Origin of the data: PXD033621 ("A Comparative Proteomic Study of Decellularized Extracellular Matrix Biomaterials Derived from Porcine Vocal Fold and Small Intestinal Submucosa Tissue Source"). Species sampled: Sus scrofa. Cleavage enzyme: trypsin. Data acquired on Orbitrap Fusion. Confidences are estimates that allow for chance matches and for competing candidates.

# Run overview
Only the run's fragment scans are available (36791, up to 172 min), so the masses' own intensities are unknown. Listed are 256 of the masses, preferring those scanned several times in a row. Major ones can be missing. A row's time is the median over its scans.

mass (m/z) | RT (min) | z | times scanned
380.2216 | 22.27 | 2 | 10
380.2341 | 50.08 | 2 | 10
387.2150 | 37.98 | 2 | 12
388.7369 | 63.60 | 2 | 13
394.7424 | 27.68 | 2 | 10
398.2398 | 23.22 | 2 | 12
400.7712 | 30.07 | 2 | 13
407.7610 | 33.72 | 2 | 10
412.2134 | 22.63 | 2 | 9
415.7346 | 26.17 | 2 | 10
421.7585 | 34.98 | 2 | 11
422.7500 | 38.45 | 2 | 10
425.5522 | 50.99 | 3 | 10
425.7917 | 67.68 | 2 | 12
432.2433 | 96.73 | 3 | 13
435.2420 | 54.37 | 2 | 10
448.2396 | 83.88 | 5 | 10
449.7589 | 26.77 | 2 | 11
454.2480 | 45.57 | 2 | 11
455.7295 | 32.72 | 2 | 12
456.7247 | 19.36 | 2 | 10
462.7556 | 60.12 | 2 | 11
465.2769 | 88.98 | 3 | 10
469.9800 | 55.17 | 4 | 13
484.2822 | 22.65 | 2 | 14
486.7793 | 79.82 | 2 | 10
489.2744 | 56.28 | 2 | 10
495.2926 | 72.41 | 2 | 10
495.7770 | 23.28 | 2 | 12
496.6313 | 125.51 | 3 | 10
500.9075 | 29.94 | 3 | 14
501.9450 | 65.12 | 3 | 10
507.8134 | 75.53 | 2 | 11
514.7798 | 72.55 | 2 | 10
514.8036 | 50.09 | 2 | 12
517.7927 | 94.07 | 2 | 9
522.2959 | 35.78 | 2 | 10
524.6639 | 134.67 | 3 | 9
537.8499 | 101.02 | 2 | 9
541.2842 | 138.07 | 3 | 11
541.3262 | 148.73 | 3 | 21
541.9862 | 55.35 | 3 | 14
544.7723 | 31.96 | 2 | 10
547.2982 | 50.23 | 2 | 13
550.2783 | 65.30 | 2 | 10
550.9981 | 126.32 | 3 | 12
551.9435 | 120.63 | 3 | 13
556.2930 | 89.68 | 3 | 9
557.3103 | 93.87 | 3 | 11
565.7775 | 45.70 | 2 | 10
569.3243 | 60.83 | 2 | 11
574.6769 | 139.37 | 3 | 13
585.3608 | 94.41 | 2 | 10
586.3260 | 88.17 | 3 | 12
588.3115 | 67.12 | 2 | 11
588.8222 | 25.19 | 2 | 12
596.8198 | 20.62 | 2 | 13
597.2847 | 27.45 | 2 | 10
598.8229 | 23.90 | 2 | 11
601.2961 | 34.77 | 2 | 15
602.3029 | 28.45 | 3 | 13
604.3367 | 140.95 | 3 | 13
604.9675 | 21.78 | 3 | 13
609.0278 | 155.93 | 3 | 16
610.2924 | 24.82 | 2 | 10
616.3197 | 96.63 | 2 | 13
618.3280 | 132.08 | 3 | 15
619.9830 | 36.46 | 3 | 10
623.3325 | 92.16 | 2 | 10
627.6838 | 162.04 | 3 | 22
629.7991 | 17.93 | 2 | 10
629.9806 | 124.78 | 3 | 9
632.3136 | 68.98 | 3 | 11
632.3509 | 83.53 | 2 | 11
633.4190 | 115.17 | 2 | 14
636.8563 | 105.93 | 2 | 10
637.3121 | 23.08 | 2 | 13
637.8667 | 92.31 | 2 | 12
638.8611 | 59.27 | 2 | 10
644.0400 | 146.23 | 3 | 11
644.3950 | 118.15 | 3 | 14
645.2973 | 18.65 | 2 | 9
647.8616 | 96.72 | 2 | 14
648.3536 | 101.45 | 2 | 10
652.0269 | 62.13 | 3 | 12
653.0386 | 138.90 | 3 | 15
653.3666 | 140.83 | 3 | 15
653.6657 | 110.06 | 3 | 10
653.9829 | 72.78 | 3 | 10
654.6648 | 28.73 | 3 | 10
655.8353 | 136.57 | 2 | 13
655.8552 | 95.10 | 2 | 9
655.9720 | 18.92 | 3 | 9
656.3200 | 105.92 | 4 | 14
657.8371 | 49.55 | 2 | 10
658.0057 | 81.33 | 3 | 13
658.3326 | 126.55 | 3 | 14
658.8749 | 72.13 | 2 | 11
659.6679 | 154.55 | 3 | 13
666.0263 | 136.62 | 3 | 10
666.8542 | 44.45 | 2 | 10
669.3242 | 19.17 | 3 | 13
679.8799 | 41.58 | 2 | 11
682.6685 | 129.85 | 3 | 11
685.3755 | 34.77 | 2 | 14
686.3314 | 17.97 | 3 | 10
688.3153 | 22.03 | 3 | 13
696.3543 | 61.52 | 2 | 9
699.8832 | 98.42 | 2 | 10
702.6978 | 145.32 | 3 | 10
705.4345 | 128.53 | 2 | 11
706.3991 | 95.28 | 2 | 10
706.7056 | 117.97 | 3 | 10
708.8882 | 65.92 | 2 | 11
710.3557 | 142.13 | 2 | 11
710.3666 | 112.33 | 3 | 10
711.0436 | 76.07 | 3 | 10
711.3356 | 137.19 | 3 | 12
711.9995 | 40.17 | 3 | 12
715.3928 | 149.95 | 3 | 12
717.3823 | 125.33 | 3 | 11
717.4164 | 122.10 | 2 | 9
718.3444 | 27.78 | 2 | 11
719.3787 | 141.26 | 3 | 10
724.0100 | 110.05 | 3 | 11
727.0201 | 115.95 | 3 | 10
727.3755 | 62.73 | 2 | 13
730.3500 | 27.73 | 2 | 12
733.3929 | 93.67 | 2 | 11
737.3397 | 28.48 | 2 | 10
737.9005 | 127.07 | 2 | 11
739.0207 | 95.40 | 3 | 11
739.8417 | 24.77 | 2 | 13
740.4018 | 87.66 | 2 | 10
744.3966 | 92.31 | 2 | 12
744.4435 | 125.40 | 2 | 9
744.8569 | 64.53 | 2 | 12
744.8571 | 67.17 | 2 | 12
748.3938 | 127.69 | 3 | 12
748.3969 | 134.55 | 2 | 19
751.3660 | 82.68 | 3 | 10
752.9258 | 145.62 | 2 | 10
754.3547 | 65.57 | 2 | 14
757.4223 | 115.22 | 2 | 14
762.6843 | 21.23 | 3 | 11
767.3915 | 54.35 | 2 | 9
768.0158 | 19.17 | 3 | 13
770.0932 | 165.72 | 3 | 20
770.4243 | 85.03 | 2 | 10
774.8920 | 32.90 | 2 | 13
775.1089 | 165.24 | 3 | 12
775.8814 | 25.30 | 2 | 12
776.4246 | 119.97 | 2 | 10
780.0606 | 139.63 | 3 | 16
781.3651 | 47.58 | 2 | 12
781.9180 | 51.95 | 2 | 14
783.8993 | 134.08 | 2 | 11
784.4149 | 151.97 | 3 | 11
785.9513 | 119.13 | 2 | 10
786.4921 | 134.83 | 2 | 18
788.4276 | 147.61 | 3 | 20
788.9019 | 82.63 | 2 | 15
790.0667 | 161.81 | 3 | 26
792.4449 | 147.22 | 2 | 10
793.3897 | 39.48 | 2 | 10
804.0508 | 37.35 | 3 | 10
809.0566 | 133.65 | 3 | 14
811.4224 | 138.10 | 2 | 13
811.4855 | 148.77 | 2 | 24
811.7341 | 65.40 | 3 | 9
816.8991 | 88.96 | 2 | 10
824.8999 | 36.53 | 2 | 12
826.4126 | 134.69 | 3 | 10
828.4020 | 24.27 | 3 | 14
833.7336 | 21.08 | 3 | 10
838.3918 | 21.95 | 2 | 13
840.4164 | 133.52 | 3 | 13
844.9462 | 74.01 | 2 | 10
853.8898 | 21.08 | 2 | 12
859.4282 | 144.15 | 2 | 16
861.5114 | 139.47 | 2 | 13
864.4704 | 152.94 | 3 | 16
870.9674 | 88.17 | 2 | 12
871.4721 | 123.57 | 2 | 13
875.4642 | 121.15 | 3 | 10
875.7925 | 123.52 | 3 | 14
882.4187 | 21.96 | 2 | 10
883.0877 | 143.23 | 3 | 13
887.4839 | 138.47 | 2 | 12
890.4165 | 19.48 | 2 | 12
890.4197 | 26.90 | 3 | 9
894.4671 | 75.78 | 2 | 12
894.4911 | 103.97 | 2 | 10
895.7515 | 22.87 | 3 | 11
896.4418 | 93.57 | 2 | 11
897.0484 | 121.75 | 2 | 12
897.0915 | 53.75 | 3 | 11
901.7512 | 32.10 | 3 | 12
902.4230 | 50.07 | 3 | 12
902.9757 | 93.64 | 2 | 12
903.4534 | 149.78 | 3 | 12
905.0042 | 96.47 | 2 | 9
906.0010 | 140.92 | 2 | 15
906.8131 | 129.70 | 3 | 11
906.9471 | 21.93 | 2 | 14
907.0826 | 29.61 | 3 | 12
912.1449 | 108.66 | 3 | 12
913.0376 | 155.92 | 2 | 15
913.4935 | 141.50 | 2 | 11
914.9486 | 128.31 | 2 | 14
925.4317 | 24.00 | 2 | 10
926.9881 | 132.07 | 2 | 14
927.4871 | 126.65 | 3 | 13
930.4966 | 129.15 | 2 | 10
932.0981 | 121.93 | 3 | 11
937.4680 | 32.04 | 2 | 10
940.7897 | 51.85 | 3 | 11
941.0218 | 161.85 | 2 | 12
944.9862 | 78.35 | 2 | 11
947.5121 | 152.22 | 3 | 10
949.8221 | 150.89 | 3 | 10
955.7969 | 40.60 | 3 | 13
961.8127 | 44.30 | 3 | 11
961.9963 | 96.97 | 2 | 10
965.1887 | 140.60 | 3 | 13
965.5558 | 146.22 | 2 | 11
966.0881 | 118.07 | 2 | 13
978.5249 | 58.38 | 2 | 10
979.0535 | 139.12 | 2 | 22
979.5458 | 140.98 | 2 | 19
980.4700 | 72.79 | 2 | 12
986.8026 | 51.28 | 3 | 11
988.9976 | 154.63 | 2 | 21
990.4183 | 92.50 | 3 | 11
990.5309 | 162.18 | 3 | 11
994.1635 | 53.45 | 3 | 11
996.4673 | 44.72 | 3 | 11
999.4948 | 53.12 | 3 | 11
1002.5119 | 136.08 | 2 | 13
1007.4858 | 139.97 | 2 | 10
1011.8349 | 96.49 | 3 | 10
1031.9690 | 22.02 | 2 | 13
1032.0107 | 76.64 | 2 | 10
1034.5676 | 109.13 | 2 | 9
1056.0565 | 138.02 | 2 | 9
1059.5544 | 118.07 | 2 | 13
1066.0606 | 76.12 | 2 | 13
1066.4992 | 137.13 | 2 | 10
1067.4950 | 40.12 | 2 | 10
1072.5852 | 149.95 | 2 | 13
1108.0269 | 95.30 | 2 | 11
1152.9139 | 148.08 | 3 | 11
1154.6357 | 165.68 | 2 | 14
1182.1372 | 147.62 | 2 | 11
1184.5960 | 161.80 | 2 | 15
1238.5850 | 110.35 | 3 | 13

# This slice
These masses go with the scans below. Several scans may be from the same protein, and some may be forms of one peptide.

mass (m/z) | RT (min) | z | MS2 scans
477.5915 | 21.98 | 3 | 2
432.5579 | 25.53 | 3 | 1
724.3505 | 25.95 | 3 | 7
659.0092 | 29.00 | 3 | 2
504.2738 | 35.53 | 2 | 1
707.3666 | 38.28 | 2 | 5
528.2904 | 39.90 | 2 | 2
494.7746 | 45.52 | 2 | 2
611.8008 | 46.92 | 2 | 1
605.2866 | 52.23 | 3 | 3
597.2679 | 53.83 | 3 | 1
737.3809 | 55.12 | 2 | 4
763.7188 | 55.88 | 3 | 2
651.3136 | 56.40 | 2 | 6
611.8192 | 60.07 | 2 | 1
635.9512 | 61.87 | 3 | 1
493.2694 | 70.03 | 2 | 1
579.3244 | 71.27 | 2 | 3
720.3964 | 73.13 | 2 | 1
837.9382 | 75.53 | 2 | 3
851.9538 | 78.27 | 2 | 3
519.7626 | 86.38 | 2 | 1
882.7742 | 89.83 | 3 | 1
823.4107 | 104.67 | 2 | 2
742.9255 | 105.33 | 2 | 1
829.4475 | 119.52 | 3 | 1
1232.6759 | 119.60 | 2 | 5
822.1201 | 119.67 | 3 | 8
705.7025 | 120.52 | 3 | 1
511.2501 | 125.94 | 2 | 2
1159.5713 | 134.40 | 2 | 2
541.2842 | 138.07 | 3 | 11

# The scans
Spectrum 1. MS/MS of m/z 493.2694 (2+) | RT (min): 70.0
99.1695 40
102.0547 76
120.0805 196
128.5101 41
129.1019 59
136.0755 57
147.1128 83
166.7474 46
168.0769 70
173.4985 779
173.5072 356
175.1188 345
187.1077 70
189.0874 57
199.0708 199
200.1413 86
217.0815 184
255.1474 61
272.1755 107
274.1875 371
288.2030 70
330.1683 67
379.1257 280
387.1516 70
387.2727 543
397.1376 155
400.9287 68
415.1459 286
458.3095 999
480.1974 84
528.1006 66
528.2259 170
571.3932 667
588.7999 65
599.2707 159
Assignments:
175.12 y_1 +R
274.19 y_2 +V
387.27 y_3 +L
458.31 y_4 +A
571.39 y_5 +L
199.07 b_2 +[Gln->pyro-Glu]-QS
415.15 b_4 +SE
528.23 b_5 +L
599.27 b_6 +A
397.14 b_4-18
387.15 a_4
189.09 int(SE-28)
217.08 int(SE)
330.17 int(SEL)
102.05 immonium E
Best hit: [Gln->pyro-Glu]-QSSELALVR
Reliability: firm, 99%
Source protein: Ribosome-binding protein 1 (A0A8D0NW26)

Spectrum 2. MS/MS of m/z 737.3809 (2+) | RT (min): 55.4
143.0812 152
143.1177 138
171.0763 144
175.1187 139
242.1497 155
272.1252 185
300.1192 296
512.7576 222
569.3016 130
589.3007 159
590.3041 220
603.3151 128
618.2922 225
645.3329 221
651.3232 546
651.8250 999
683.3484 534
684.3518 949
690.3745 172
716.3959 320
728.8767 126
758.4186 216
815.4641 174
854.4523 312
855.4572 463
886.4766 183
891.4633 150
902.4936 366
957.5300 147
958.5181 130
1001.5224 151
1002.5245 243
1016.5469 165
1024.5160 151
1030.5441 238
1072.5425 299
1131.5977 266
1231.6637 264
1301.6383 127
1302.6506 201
Assignments:
175.12 y_1 +R
603.32 y_5
716.40 y_6 +L
815.46 y_7 +V
902.49 y_8 +S
1030.54 y_9 +Q
1131.60 y_10 +T
143.08 b_2 +AA
272.13 b_3 +E
728.88 p-17^2+
Best hit: AAEATQSVLDAEIR
Reliability: firm, 99%
Source protein: a variant or close relative of Myosin-1 (MYH1, Q9TV61)

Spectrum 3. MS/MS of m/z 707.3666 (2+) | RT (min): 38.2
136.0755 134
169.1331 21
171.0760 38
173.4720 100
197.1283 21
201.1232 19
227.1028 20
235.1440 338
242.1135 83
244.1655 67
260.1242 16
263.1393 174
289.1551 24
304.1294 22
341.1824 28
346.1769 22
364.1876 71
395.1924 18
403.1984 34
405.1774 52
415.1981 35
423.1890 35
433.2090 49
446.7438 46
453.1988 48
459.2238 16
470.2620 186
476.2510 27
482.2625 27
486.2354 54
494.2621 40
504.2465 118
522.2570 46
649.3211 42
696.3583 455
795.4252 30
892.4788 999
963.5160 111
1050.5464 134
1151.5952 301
Assignments:
244.17 y_2 +PK
470.26 y_4 +PE
696.36 y_6 +PE
795.43 y_7 +V
892.48 y_8 +P
446.74 y_8^2+
963.52 y_9 +A
482.26 y_9^2+
1050.55 y_10 +S
1151.60 y_11 +T
263.14 b_2 +YV
364.19 b_3 +T
522.26 b_5 +SA
346.18 b_3-18
433.21 b_4-18
504.25 b_5-18
235.14 a_2
494.26 a_5
169.13 int(PV-28)
197.13 int(PV)
201.12 int(VT)
227.10 int(PE)
242.11 int(TSA-18)
260.12 int(TSA)
453.20 int(PEPE)
649.32 int(PVPEPE)
136.08 immonium Y
Best hit: YVTSAPVPEPEPK
Reliability: firm, 99%
Source protein: Ig mu chain C region (A0A8D0SB03)

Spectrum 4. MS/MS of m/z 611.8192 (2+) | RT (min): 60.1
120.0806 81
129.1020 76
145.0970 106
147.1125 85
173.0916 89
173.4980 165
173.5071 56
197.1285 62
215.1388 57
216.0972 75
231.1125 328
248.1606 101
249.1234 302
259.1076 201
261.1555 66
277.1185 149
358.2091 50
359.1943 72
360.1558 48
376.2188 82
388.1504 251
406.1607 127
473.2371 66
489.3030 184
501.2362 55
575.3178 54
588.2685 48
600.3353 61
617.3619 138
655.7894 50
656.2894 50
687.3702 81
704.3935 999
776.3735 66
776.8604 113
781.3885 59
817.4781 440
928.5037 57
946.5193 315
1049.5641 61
Assignments:
147.11 y_1 +K
248.16 y_2 +T
376.22 y_3 +Q
489.30 y_4 +L
617.36 y_5 +Q
704.39 y_6 +S
817.48 y_7 +I
946.52 y_8 +E
277.12 b_2 +EF
406.16 b_3 +E
129.10 y_1-18
358.21 y_3-18
359.19 y_3-17
600.34 y_5-17
687.37 y_6-17
928.50 y_8-18
259.11 b_2-18
388.15 b_3-18
501.24 b_4-18
588.27 b_5-18
249.12 a_2
216.10 int(SQ)
120.08 immonium F
Best hit: EFEISQLQTK
Reliability: firm, 99%
Source protein: a variant or close relative of Myosin-1 (MYH1, Q9TV61)

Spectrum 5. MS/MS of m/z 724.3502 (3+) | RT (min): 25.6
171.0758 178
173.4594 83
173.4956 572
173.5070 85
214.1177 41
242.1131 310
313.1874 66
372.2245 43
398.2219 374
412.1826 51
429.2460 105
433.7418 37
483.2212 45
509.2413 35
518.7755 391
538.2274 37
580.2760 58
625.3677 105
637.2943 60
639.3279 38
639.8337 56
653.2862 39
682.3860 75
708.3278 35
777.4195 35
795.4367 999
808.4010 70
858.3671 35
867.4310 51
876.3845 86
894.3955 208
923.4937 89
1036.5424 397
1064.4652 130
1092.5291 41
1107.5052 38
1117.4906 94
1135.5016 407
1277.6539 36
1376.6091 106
Assignments: no ion series assigned
Best hit: unknown

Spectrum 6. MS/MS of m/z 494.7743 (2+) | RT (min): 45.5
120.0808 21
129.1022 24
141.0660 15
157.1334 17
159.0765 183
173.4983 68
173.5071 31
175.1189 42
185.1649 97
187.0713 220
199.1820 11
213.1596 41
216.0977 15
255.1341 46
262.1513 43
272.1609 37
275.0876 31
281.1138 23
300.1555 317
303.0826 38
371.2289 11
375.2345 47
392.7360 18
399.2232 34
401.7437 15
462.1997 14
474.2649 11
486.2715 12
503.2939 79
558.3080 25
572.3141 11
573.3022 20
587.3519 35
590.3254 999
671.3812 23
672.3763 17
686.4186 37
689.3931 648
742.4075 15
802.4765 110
Assignments:
175.12 y_1 +R
262.15 y_2 +S
375.23 y_3 +L
503.29 y_4 +Q
590.33 y_5 +S
689.39 y_6 +V
802.48 y_7 +L
401.74 y_7^2+
187.07 b_2 +DA
300.16 b_3 +L
399.22 b_4 +V
486.27 y_4-17
572.31 y_5-18
573.30 y_5-17
671.38 y_6-18
392.74 y_7-18^2+
159.08 a_2
272.16 a_3
371.23 a_4
185.16 int(LV-28)
213.16 int(LV)
216.10 int(SQ)
Best hit: DALVSQLSR
Reliability: firm, 99%
Source protein: a variant or close relative of Myosin-1 (MYH1, Q9TV61)

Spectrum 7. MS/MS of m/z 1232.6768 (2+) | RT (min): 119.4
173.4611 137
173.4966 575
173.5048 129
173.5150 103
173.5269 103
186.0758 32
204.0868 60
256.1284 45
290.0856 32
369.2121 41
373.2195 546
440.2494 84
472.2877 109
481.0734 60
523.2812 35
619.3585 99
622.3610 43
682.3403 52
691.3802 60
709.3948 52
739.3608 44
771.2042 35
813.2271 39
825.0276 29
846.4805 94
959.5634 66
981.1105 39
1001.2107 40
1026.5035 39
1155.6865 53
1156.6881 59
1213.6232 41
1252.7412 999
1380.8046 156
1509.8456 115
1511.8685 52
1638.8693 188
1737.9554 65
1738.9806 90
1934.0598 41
Assignments:
373.22 y_3 +PTR
472.29 y_4 +V
619.36 y_5 +F
846.48 y_7 +NI
959.56 y_8 +L
1155.69 y_10 +PV
1252.74 y_11 +P
1380.80 y_12 +Q
1509.85 y_13 +E
1638.87 y_14 +E
1737.96 y_15 +V
1934.06 y_17 +PV
256.13 b_3-18
369.21 b_4-18
709.39 b_8-18
682.34 int(PVVEEQ)
1156.69 y_10 isotope
Best hit: SVSISGPVVEEQPPVLNIFVPTR
Reliability: firm, 99%
Source protein: Ig mu chain C region (A0A8D0SB03)

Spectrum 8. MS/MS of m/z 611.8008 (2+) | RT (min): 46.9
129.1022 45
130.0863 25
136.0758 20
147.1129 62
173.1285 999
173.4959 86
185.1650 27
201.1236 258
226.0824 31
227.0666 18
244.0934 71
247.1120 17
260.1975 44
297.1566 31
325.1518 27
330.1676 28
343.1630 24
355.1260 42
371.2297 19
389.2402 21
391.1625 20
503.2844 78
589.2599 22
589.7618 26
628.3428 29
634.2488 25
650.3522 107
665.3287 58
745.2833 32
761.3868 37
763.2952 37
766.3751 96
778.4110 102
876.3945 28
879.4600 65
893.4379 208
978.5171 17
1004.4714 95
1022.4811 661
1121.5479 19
Assignments:
147.11 y_1 +K
260.20 y_2 +I
389.24 y_3 +E
503.28 y_4 +N
650.35 y_5 +F
778.41 y_6 +Q
893.44 y_7 +D
1022.48 y_8 +E
1121.55 y_9 +V
201.12 b_2 +TV
330.17 b_3 +E
129.10 y_1-18
130.09 y_1-17
371.23 y_3-18
761.39 y_6-17
1004.47 y_8-18
173.13 a_2
391.16 int(DQF)
Best hit: TVEDQFNEIK
Reliability: firm, 99%
Source protein: a variant or close relative of Myosin-1 (MYH1, Q9TV61)
Likely co-fragmented peptide: ENVLTGEGAGFK, 2+, precursor 611.31. Ions: b_2 244.09, b_3 343.16, y_7 665.33, y_8 766.38, y_9 879.46

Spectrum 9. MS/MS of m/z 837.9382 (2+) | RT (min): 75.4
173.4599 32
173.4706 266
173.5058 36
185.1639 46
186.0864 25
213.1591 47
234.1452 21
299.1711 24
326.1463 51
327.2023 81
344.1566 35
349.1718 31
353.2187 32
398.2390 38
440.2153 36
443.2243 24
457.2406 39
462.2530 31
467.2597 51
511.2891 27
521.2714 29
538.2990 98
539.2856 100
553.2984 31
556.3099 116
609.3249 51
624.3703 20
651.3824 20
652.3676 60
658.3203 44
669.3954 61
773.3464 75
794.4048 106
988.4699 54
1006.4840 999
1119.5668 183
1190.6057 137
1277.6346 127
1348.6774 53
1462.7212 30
Assignments:
234.15 y_2 +SK
349.17 y_3 +D
462.25 y_4 +I
609.32 y_5 +F
794.40 y_7 +GQ
1006.48 y_9 +PD
1119.57 y_10 +I
1190.61 y_11 +A
1277.63 y_12 +S
1348.68 y_13 +A
1462.72 y_14 +N
213.16 b_2 +VL
327.20 b_3 +N
398.24 b_4 +A
556.31 b_6 +SA
669.40 b_7 +I
988.47 y_9-18
467.26 b_5-18
538.30 b_6-18
539.29 b_6-17
651.38 b_7-18
652.37 b_7-17
185.16 a_2
186.09 int(NA)
299.17 int(LNA)
344.16 int(NASA)
658.32 int(PDGQFI)
Best hit: VLNASAIPDGQFIDSK
Reliability: firm, 99%
Source protein: a variant or close relative of Myosin-1 (MYH1, Q9TV61)

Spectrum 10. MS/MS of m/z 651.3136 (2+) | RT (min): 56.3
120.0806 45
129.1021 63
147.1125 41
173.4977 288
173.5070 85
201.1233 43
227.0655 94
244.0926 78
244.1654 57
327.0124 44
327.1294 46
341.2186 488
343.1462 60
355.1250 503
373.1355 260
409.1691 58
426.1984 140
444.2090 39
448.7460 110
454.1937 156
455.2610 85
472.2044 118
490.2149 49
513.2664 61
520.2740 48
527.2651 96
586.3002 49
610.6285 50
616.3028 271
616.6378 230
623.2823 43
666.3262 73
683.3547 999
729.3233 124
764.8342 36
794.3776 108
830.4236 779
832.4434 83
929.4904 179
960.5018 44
Assignments:
147.11 y_1 +K
244.17 y_2 +P
341.22 y_3 +P
455.26 y_4 +N
586.30 y_5 +M
683.35 y_6 +P
830.42 y_7 +F
929.49 y_8 +V
373.14 b_3 +EDQ
472.20 b_4 +V
129.10 y_1-18
666.33 y_6-17
227.07 b_2-18
355.13 b_3-18
454.19 b_4-18
444.21 a_4
244.09 int(DQ)
343.15 int(PMN)
490.21 int(FPMN)
120.08 immonium F
Best hit: EDQVFPMNPPK
Reliability: firm, 99%
Source protein: Myosin-1 (MYH1, Q9TV61) (or a close relative)

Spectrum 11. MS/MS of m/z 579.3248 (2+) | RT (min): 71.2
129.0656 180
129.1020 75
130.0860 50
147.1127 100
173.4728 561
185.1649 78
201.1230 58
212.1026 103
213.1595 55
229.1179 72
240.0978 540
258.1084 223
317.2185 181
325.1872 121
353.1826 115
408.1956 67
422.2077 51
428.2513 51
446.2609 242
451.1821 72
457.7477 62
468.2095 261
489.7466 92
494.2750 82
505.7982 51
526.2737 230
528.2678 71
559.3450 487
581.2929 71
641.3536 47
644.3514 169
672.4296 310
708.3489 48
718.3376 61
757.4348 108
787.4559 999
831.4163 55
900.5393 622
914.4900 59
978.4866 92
Assignments:
147.11 y_1 +K
317.22 y_3 +GI
446.26 y_4 +E
559.35 y_5 +I
672.43 y_6 +I
787.46 y_7 +D
900.54 y_8 +I
258.11 b_2 +EQ
129.10 y_1-18
130.09 y_1-17
428.25 y_4-18
505.80 y_9-18^2+
240.10 b_2-18
353.18 b_3-18
468.21 b_4-18
581.29 b_5-18
201.12 int(ID-28)
229.12 int(ID)
Best hit: EQIDIIEGIK
Reliability: firm, 99%
Source protein: Succinate--CoA ligase [GDP-forming] subunit beta, mitochondrial (SUCLG2, P53590)

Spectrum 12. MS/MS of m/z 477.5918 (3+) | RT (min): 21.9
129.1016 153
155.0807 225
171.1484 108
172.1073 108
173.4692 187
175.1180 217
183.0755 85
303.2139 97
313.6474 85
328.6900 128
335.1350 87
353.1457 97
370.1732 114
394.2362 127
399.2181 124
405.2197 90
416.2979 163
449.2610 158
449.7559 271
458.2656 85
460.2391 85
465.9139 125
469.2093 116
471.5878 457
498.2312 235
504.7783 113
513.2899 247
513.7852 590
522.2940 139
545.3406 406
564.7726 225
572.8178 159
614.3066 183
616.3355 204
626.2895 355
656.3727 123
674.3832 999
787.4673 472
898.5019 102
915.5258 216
Assignments:
175.12 y_1 +R
303.21 y_2 +K
416.30 y_3 +L
545.34 y_4 +E
674.38 y_5 +E
787.47 y_6 +I
394.24 y_6^2+
915.53 y_7 +Q
458.27 y_7^2+
522.29 y_8^2+ +Q
572.82 y_9^2+ +T
616.34 y_10^2+ +S
656.37 y_5-18
328.69 y_5-18^2+
898.50 y_7-17
449.26 y_7-18^2+
449.76 y_7-17^2+
513.29 y_8-18^2+
513.79 y_8-17^2+
183.08 b_2-17
370.17 b_4-18
498.23 b_5-18
626.29 b_6-18
172.11 a_2
471.59 p-18^3+
Best hit: QASTQQIEELKR
Reliability: firm, 99%
Source protein: a variant or close relative of Myosin-1 (MYH1, Q9TV61)

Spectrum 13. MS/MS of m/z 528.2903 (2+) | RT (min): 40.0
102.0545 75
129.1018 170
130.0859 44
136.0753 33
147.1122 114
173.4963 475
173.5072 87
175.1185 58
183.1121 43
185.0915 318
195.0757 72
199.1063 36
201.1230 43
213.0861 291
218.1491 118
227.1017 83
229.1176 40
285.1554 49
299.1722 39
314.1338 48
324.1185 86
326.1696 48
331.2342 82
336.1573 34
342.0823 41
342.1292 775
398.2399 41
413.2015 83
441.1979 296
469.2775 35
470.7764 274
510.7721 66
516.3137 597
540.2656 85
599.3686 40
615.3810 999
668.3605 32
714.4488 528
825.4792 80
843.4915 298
Assignments:
147.11 y_1 +K
218.15 y_2 +A
331.23 y_3 +L
516.31 y_5 +GQ
615.38 y_6 +V
714.45 y_7 +V
843.49 y_8 +E
470.78 y_9^2+ +P
213.09 b_2 +DP
342.13 b_3 +E
441.20 b_4 +V
540.27 b_5 +V
129.10 y_1-18
130.09 y_1-17
201.12 y_2-17
825.48 y_8-18
195.08 b_2-18
324.12 b_3-18
185.09 a_2
314.13 a_3
413.20 a_4
199.11 int(PE-28)
227.10 int(PE)
229.12 int(EV)
285.16 int(VGQ)
299.17 int(GQL)
326.17 int(PEV)
398.24 int(VGQL)
102.05 immonium E
Best hit: DPEVVGQLAK
Reliability: firm, 99%
Source protein: Succinate--CoA ligase [GDP-forming] subunit beta, mitochondrial (SUCLG2, P53590)

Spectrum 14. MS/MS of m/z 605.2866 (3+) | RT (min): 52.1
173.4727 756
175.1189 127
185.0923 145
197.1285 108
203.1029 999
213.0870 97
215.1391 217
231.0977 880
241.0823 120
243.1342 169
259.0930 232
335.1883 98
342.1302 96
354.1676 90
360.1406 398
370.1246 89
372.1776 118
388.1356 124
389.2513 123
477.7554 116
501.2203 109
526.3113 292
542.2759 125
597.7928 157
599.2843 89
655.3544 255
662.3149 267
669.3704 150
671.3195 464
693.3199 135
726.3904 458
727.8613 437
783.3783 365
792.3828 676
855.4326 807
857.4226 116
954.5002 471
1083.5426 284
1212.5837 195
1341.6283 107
Assignments:
175.12 y_1 +R
389.25 y_3 +TL
526.31 y_4 +H
655.35 y_5 +E
726.39 y_6 +A
855.43 y_7 +E
954.50 y_8 +V
477.76 y_8^2+
1083.54 y_9 +E
542.28 y_9^2+
1212.58 y_10 +E
1341.63 y_11 +E
671.32 y_11^2+
727.86 y_12^2+ +L
792.38 y_13^2+ +E
231.10 b_2 +TE
360.14 b_3 +E
597.79 y_10-18^2+
662.31 y_11-18^2+
783.38 y_13-18^2+
213.09 b_2-18
342.13 b_3-18
203.10 a_2
599.28 p-18^3+
197.13 int(TL-18)
215.14 int(TL)
241.08 int(EE-18)
243.13 int(EL)
259.09 int(EE)
354.17 int(EEL-18)
370.12 int(EEE-18)
372.18 int(EEL)
388.14 int(EEE)
501.22 int(EELE)
Best hit: TEELEEEVEAEHTLR
Reliability: firm, 99%
Source protein: a variant or close relative of Myosin-1 (MYH1, Q9TV61)

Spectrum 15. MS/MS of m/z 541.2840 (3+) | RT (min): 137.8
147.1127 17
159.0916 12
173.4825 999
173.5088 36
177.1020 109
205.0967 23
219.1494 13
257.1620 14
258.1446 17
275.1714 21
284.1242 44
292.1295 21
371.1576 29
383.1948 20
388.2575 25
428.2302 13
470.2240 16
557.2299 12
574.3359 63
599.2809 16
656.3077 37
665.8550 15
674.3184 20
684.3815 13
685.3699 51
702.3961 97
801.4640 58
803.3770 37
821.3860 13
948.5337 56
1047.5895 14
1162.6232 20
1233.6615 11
Assignments:
147.11 y_1 +K
275.17 y_2 +Q
388.26 y_3 +L
574.34 y_4 +W
702.40 y_5 +Q
801.46 y_6 +V
948.53 y_7 +F
1047.59 y_8 +V
1162.62 y_9 +D
1233.66 y_10 +A
665.86 y_11^2+ +P
205.10 b_2 +GF
292.13 b_3 +S
674.32 b_7
821.39 b_8 +F
257.16 y_2-18
258.14 y_2-17
685.37 y_5-17
557.23 b_6-18
656.31 b_7-18
803.38 b_8-18
177.10 a_2
284.12 int(PAD)
371.16 int(SPAD)
383.19 int(PADV)
428.23 int(QWL)
159.09 immonium W
Best hit: GFSPADVFVQWLQK
Reliability: firm, 99%
Source protein: Ig mu chain C region (A0A8D0SB03)

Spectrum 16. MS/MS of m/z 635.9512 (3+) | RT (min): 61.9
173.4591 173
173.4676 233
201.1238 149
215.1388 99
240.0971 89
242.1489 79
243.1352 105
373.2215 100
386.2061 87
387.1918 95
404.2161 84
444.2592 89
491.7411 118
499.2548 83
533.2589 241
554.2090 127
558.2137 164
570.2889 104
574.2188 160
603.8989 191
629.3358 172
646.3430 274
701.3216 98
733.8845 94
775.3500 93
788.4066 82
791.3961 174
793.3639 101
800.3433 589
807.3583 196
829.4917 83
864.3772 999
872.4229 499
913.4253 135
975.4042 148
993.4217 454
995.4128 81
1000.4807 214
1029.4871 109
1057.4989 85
Assignments:
404.22 y_3 +QEK
533.26 y_4 +E
646.34 y_5 +L
807.36 y_6 +C[Carboxymethyl]
864.38 y_7 +G
993.42 y_8 +E
243.14 b_2 +LE
499.25 b_4 +QQ
570.29 b_5 +A
800.34 b_7 +DD
913.43 b_8 +L
386.21 y_3-18
387.19 y_3-17
975.40 y_8-18
215.14 a_2
Best hit: LEQQADDLEGC[Carboxymethyl]LEQEK
Reliability: firm, 99%
Source protein: a variant or close relative of Myosin-1 (MYH1, Q9TV61)

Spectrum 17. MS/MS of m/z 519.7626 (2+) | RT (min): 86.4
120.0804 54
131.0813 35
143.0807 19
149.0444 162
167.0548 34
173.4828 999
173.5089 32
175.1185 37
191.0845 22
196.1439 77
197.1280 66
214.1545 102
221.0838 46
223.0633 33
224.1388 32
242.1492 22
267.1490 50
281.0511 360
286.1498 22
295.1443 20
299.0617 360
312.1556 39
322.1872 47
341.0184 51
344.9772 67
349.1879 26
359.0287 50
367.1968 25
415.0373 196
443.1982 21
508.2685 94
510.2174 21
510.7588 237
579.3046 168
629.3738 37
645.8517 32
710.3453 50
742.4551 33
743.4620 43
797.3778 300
Assignments:
175.12 y_1 +R
322.19 y_2 +F
508.27 y_3 +W
579.30 y_4 +A
710.35 y_5 +M
797.38 y_6 +S
242.15 b_2 +QI
224.14 b_2-18
312.16 b_3-17
443.20 b_4-17
214.15 a_2
510.76 p-18^2+
120.08 immonium F
Best hit: QISMAWFR
Reliability: firm, 99%
Source protein: Ig mu chain C region (A0A8D0SB03)

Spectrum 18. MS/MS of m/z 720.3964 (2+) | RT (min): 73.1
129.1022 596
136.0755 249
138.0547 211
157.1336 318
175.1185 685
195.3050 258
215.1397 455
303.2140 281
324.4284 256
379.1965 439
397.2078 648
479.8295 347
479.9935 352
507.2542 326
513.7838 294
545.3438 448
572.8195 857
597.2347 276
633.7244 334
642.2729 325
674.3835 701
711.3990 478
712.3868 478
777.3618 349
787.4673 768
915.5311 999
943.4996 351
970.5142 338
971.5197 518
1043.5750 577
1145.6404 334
Assignments:
175.12 y_1 +R
303.21 y_2 +K
545.34 y_4 +EL
674.38 y_5 +E
787.47 y_6 +L
915.53 y_7 +Q
1043.58 y_8 +Q
572.82 y_9^2+ +T
397.21 b_4
513.78 y_8-17^2+
379.20 b_4-18
507.25 b_5-18
215.14 int(LT)
Best hit: [Gln->pyro-Glu]-QALTQQLEELKR
Reliability: firm, 99%
Source protein: a variant or close relative of Myosin-1 (MYH1, Q9TV61)

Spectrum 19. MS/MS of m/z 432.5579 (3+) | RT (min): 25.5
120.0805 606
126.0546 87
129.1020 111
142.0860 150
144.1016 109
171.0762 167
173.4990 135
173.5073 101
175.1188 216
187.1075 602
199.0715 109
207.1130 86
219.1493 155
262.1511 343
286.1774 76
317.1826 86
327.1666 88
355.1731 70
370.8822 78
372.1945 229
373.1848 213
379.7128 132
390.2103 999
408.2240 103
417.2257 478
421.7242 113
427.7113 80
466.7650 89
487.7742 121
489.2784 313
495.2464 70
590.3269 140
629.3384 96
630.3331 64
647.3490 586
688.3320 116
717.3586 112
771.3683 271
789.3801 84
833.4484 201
Assignments:
175.12 y_1 +R
262.15 y_2 +S
390.21 y_3 +Q
489.28 y_4 +V
590.33 y_5 +T
647.35 y_6 +G
833.45 y_7 +K[Carboxymethyl]
417.23 y_7^2+
466.77 y_8^2+ +V
373.18 y_3-17
629.34 y_6-18
408.22 y_7-18^2+
199.07 b_2-18
688.33 b_6-18
789.38 b_7-18
286.18 int(VK[Carboxymethyl])
120.08 immonium F
Best hit: ESFVK[Carboxymethyl]GTVQSR
Reliability: fair, 75%
Alternative assignments: other, speculative, 25%
Source protein: Myosin-1 (MYH1, Q9TV61) (or a close relative), if the peptide is right

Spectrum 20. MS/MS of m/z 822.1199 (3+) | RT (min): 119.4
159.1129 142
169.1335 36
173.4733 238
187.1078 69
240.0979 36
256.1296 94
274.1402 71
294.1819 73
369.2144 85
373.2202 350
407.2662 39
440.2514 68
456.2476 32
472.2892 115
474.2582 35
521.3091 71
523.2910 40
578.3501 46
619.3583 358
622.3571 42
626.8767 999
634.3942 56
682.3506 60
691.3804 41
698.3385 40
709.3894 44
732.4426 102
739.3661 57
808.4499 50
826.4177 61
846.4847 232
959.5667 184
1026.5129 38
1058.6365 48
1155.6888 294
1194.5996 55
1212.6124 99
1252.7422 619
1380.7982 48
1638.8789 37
Same neutral mass as scan 7, in a different charge state and at about the same time. Recurring here: that scan's y_4, y_5, y_7, y_8, y_10, y_11, y_12 and y_14.
Assignments:
373.22 y_3 +PTR
472.29 y_4 +V
619.36 y_5 +F
732.44 y_6 +I
846.48 y_7 +N
959.57 y_8 +L
1058.64 y_9 +V
1155.69 y_10 +P
578.35 y_10^2+
1252.74 y_11 +P
626.88 y_11^2+
1380.80 y_12 +Q
1638.88 y_14 +EE
187.11 b_2 +SV
274.14 b_3 +S
474.26 b_5 +IS
1212.61 b_12
521.31 y_9-17^2+
256.13 b_3-18
369.21 b_4-18
456.25 b_5-18
709.39 b_8-18
808.45 b_9-18
1194.60 b_12-18
159.11 a_2
294.18 int(PPV)
407.27 int(PPVL)
634.39 int(PPVLNI)
Best hit: SVSISGPVVEEQPPVLNIFVPTR
Reliability: firm, 99%
Source protein: Ig mu chain C region (A0A8D0SB03)

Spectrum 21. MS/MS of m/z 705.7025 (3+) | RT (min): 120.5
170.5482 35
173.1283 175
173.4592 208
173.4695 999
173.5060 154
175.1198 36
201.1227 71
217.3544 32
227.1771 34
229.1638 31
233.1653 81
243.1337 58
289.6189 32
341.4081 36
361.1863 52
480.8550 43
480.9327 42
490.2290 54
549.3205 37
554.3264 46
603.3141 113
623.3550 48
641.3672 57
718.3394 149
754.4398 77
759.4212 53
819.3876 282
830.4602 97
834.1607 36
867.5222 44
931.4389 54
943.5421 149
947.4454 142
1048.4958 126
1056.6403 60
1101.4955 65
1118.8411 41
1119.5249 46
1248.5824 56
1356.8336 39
Assignments:
175.12 y_1 +R
361.19 y_3 +AD
490.23 y_4 +E
603.31 y_5 +L
718.34 y_6 +D
819.39 y_7 +T
947.45 y_8 +Q
1048.50 y_9 +T
1119.52 y_10 +A
1248.58 y_11 +E
201.12 b_2 +SL
641.37 b_6
754.44 b_7 +L
867.52 b_8 +L
623.36 b_6-18
173.13 a_2
Best hit: SLAQQLLLEATQTDLEADR
Reliability: firm, 99%
Source protein: Laminin subunit gamma-2 (LAMC2, A0A4X1TYB6)

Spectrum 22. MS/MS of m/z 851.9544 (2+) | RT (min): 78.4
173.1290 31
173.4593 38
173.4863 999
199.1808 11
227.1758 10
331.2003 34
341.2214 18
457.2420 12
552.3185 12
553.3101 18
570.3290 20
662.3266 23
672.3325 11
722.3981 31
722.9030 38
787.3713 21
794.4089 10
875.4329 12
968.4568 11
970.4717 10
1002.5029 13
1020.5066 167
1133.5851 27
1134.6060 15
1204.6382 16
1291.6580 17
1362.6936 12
Assignments:
794.41 y_7
1020.51 y_9 +PE
1133.59 y_10 +I
1204.64 y_11 +A
1291.66 y_12 +S
1362.69 y_13 +A
227.18 b_2 +IL
341.22 b_3 +N
570.33 b_6 +ASA
1002.50 y_9-18
552.32 b_6-18
553.31 b_6-17
199.18 a_2
Best hit: ILNASAIPEGQFIDSK
Reliability: good, 90%
Source protein: a variant or close relative of Myosin-1 (MYH1, Q9TV61)

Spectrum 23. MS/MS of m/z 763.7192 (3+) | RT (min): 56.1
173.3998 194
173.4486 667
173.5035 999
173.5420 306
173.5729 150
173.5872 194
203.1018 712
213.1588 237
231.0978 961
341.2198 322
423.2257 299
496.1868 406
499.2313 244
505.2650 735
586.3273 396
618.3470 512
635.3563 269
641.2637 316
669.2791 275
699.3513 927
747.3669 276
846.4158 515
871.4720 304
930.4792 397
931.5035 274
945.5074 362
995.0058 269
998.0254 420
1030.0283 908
Assignments:
341.22 y_3 +PPK
699.35 y_6 +PM[Oxidation]N
846.42 y_7 +F
930.48 y_16^2+
1030.03 y_19^2+ +AGA
231.10 b_2 +TE
998.03 y_19-64^2+
203.10 a_2
Best hit: TEAGATLTVKEDQVFPM[Oxidation]NPPK
Reliability: good, 90%
Source protein: Myosin-1 (MYH1, Q9TV61) (or a close relative)

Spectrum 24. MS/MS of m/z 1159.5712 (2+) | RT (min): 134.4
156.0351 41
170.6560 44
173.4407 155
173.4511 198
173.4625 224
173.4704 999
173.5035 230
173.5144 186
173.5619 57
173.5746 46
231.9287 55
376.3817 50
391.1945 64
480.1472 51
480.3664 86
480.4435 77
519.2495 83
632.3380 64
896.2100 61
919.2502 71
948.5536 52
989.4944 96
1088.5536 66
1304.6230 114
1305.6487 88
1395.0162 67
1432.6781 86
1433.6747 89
Assignments:
391.19 y_3 +ESR
519.25 y_4 +Q
632.34 y_5 +I
989.49 y_8 +EEV
1088.55 y_9 +V
1304.62 y_11 +SE
1432.68 y_12 +Q
1433.67 y_12 isotope
Best hit: LESDISQLQSEVEEVIQESR
Reliability: good, 90%
Source protein: a variant or close relative of Myosin-1 (MYH1, Q9TV61)

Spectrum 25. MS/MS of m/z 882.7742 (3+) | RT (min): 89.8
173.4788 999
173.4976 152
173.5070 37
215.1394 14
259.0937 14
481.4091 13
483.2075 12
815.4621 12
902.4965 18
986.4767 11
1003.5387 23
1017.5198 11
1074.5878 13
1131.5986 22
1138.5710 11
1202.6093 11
Assignments:
815.46 y_7
902.50 y_8 +S
1003.54 y_9 +T
1074.59 y_10 +A
1131.60 y_11 +G
1202.61 y_22^2+
986.48 b_8
483.21 b_4-18
215.14 a_2
Best hit: ELEEISERLEEASGATSAQIELNK
Reliability: good, 90%
Source protein: a variant or close relative of Myosin-1 (MYH1, Q9TV61)

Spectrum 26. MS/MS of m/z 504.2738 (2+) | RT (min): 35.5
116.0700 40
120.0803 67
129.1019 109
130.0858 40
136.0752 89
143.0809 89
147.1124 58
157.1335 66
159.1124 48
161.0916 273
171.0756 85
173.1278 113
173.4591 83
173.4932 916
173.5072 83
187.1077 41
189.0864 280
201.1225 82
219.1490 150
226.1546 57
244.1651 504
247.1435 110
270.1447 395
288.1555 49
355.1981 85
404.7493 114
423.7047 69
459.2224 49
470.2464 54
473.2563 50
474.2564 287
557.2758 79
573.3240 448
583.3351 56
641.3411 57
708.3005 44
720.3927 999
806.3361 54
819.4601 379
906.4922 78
Assignments:
147.11 y_1 +K
244.17 y_2 +P
474.26 y_4 +TE
573.32 y_5 +V
720.39 y_6 +F
819.46 y_7 +V
906.49 y_8 +S
189.09 b_2 +TS
288.16 b_3 +V
129.10 y_1-18
130.09 y_1-17
226.15 y_2-18
355.20 y_3-18
171.08 b_2-18
270.14 b_3-18
161.09 a_2
159.11 int(SV-28)
173.13 int(VT-28)
187.11 int(SV)
201.12 int(VT)
219.15 int(VF-28)
247.14 int(VF)
120.08 immonium F
Best hit: TSVFVTEPK
Reliability: firm, 99%
Source protein: a variant or close relative of Myosin-1 (MYH1, Q9TV61)

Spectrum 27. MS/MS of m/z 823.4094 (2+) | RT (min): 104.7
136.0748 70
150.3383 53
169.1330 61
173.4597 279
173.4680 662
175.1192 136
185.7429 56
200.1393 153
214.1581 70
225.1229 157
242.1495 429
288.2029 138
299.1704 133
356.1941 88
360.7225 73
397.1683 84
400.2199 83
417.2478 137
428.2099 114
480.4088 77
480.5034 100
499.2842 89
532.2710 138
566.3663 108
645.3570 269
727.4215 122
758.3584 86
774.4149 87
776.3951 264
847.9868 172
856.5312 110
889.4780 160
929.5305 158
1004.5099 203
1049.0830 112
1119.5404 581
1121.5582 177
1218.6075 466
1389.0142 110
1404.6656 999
Assignments:
175.12 y_1 +R
417.25 y_3 +LE
532.27 y_4 +D
645.36 y_5 +L
776.40 y_6 +M
889.48 y_7 +L
1004.51 y_8 +D
1119.54 y_9 +D
1218.61 y_10 +V
1404.67 y_12 +GE
242.15 b_2 +LQ
299.17 b_3 +G
428.21 b_4 +E
400.22 y_3-17
758.36 y_13-17^2+
225.12 b_2-17
214.16 a_2
Best hit: LQGEVDDLMLDLER
Reliability: firm, 99%
Source protein: a variant or close relative of Myosin-1 (MYH1, Q9TV61)

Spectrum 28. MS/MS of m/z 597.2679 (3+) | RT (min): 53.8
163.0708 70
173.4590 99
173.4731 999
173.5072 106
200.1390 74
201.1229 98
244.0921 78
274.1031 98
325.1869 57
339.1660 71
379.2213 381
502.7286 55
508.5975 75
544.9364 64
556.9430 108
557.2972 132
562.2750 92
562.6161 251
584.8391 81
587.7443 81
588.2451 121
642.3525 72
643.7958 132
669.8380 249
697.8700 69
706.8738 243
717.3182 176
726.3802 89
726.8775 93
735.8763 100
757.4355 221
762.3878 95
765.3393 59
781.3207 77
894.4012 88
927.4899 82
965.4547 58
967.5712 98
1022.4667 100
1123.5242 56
Assignments:
765.34 y_5
965.45 y_7 +TV
1022.47 y_8 +G
1123.52 y_9 +T
643.80 y_10^2+ +Y
717.32 y_11^2+ +M[Oxidation]
244.09 b_3 +GAD
502.73 y_8-18^2+
339.17 b_4-18
Best hit: GADIM[Oxidation]YTGTVDC[Carboxymethyl]WRK
Reliability: good, 90%
Source protein: ADP/ATP translocase (SLC25A4, A0A4X1VRN7)

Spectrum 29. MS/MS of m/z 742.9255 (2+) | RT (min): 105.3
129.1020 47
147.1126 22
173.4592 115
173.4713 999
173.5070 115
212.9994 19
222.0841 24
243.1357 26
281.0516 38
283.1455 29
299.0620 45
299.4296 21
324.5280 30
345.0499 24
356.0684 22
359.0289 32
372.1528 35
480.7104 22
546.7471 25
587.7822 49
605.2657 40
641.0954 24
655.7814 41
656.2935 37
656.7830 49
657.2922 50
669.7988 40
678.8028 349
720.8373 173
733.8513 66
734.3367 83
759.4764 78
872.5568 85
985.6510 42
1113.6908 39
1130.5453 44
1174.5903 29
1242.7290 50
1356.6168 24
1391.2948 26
Assignments:
759.48 y_7
872.56 y_8 +L
985.65 y_9 +L
1113.69 y_10 +Q
1242.73 y_11 +E
372.15 b_3 +NQE
Best hit: NQEQLLTLASVLR
Reliability: good, 90%
Source protein: Heme-binding protein 2 (HEBP2, A0A8D0JKV3)

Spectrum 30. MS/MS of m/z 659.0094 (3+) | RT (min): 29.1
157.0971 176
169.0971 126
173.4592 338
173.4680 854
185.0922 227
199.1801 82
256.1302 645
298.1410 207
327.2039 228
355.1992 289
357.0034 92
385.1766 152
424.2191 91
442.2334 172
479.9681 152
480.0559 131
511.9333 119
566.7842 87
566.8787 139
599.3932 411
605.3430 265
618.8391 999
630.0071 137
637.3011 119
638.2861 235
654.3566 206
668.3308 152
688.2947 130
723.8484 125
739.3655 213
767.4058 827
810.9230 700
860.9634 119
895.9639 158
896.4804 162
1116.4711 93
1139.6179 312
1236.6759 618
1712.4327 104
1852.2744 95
Assignments:
599.39 y_5
1139.62 y_10
1236.68 y_11 +P
618.84 y_11^2+
654.36 y_12^2+ +A
767.41 y_14^2+ +PE
810.92 y_15^2+ +S
895.96 y_17^2+ +AV
630.01 y_18^3+ +P
185.09 b_2 +SP
256.13 b_3 +A
355.20 b_4 +V
442.23 b_5 +S
668.33 b_7 +PE
739.37 b_8 +A
424.22 b_5-18
157.10 a_2
327.20 a_4
169.10 int(PA)
298.14 int(PEA)
385.18 int(SPEA)
638.29 int(PPAEQD)
Best hit: SPAVSPEAPPAEQDPNKLK
Reliability: good, 90%
Source protein: Ribosome-binding protein 1 (A0A8D0NW26)

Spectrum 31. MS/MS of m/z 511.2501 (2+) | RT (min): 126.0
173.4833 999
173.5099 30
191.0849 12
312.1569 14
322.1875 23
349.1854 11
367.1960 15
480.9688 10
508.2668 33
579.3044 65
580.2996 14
Relative to scan 17, this peptide measures about 17.03 Da lighter. The peaks in common include scan 17's y_2, y_3 and y_4.
Assignments:
322.19 y_2 +FR
508.27 y_3 +W
579.30 y_4 +A
312.16 b_3 +[Gln->pyro-Glu]-QIS
Best hit: [Gln->pyro-Glu]-QISMAWFR
Reliability: good, 90%
Source protein: Ig mu chain C region (A0A8D0SB03)

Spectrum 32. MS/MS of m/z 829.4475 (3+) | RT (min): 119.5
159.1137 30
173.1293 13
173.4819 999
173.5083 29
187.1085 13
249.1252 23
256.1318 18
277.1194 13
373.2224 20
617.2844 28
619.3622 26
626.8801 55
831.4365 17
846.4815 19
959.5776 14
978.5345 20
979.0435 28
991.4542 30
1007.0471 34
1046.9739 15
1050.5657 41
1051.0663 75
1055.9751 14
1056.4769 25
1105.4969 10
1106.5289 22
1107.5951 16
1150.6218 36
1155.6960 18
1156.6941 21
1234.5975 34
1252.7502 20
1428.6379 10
Relative to scan 7, the neutral mass is about 21.98 Da heavier. Recurring here: scan 7's y_3, y_5, y_7, y_8, y_10 and y_11.
Assignments:
373.22 y_3 +PTR
619.36 y_5 +FV
846.48 y_7 +NI
959.58 y_8 +L
1155.70 y_10 +PV
1252.75 y_11 +P
626.88 y_11^2+
978.53 y_17^2+
1007.05 y_18^2+ +G
1050.57 y_19^2+ +S
1150.62 y_21^2+ +SI
187.11 b_2 +SV
1106.53 b_11
1234.60 b_12 +Q
256.13 b_3-18
159.11 a_2
979.04 y_17^2+ isotope
1051.07 y_19^2+ isotope
1156.69 y_10 isotope
Best hit: SVSISGPVVEEQPPVLNIFVPTR with a sodium ion in place of a proton (+21.982 Da); the site is not settled
Reliability: good, 90%
Source protein: Ig mu chain C region (A0A8D0SB03)

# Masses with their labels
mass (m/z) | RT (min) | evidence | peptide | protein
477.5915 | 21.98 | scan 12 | QASTQQIEELKR | a variant or close relative of MYH1
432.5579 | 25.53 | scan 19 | ESFVK[Carboxymethyl]GTVQSR (uncertain) | MYH1 (or a close relative), if the peptide is right
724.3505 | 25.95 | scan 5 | unassigned | -
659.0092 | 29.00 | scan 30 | SPAVSPEAPPAEQDPNKLK | Ribosome-binding protein 1 (A0A8D0NW26)
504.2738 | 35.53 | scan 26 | TSVFVTEPK | a variant or close relative of MYH1
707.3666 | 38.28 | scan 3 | YVTSAPVPEPEPK | Ig mu chain C region (A0A8D0SB03)
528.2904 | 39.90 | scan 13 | DPEVVGQLAK | SUCLG2
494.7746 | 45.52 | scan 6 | DALVSQLSR | a variant or close relative of MYH1
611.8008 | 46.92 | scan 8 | TVEDQFNEIK | a variant or close relative of MYH1
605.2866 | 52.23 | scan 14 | TEELEEEVEAEHTLR | a variant or close relative of MYH1
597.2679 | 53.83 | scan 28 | GADIM[Oxidation]YTGTVDC[Carboxymethyl]WRK | SLC25A4
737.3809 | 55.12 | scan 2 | AAEATQSVLDAEIR | a variant or close relative of MYH1
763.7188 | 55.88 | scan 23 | TEAGATLTVKEDQVFPM[Oxidation]NPPK | MYH1 (or a close relative)
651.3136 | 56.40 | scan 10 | EDQVFPMNPPK | MYH1 (or a close relative)
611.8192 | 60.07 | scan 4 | EFEISQLQTK | a variant or close relative of MYH1
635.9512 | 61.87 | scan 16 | LEQQADDLEGC[Carboxymethyl]LEQEK | a variant or close relative of MYH1
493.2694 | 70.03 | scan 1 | [Gln->pyro-Glu]-QSSELALVR | Ribosome-binding protein 1 (A0A8D0NW26)
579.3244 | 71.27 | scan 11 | EQIDIIEGIK | SUCLG2
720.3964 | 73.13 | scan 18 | [Gln->pyro-Glu]-QALTQQLEELKR | a variant or close relative of MYH1
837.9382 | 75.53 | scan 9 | VLNASAIPDGQFIDSK | a variant or close relative of MYH1
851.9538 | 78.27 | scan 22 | ILNASAIPEGQFIDSK | a variant or close relative of MYH1
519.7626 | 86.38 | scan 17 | QISMAWFR | Ig mu chain C region (A0A8D0SB03)
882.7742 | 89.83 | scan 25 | ELEEISERLEEASGATSAQIELNK | a variant or close relative of MYH1
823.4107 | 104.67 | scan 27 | LQGEVDDLMLDLER | a variant or close relative of MYH1
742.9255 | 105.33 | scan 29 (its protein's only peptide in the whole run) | NQEQLLTLASVLR | HEBP2 (rests on one peptide)
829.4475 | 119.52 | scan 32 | SVSISGPVVEEQPPVLNIFVPTR plus a sodium ion in place of a proton (+21.982 Da), site not determined | Ig mu chain C region (A0A8D0SB03)
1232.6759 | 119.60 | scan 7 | SVSISGPVVEEQPPVLNIFVPTR | Ig mu chain C region (A0A8D0SB03)
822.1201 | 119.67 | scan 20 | SVSISGPVVEEQPPVLNIFVPTR | Ig mu chain C region (A0A8D0SB03)
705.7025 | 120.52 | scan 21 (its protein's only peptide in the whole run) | SLAQQLLLEATQTDLEADR | LAMC2 (rests on one peptide)
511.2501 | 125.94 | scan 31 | [Gln->pyro-Glu]-QISMAWFR | Ig mu chain C region (A0A8D0SB03)
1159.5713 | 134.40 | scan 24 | LESDISQLQSEVEEVIQESR | a variant or close relative of MYH1
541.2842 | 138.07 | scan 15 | GFSPADVFVQWLQK | Ig mu chain C region (A0A8D0SB03)

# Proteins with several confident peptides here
- Scans 1 and 30: 2 peptides of Ribosome-binding protein 1 (A0A8D0NW26). These scans cover residues 1375-1383 and 1401-1419 of its 1566 residues.
- Scans 2, 4, 6, 8, 9, 10, 12, 14, 16, 18, 22, 23, 24, 25, 26 and 27: 16 peptides of Myosin-1 (MYH1, Q9TV61) or of its close relatives. Scan 19 may belong here too.
- Scans 3, 7, 15, 17, 20, 31 and 32: 4 peptides of Ig mu chain C region (A0A8D0SB03). These scans cover residues 170-192, 216-223, 426-439 and 448-460 of its 526 residues.
- Scans 11 and 13: 2 peptides of Succinate--CoA ligase [GDP-forming] subunit beta, mitochondrial (SUCLG2, P53590). These scans cover residues 110-119 and 192-201 of its 433 residues.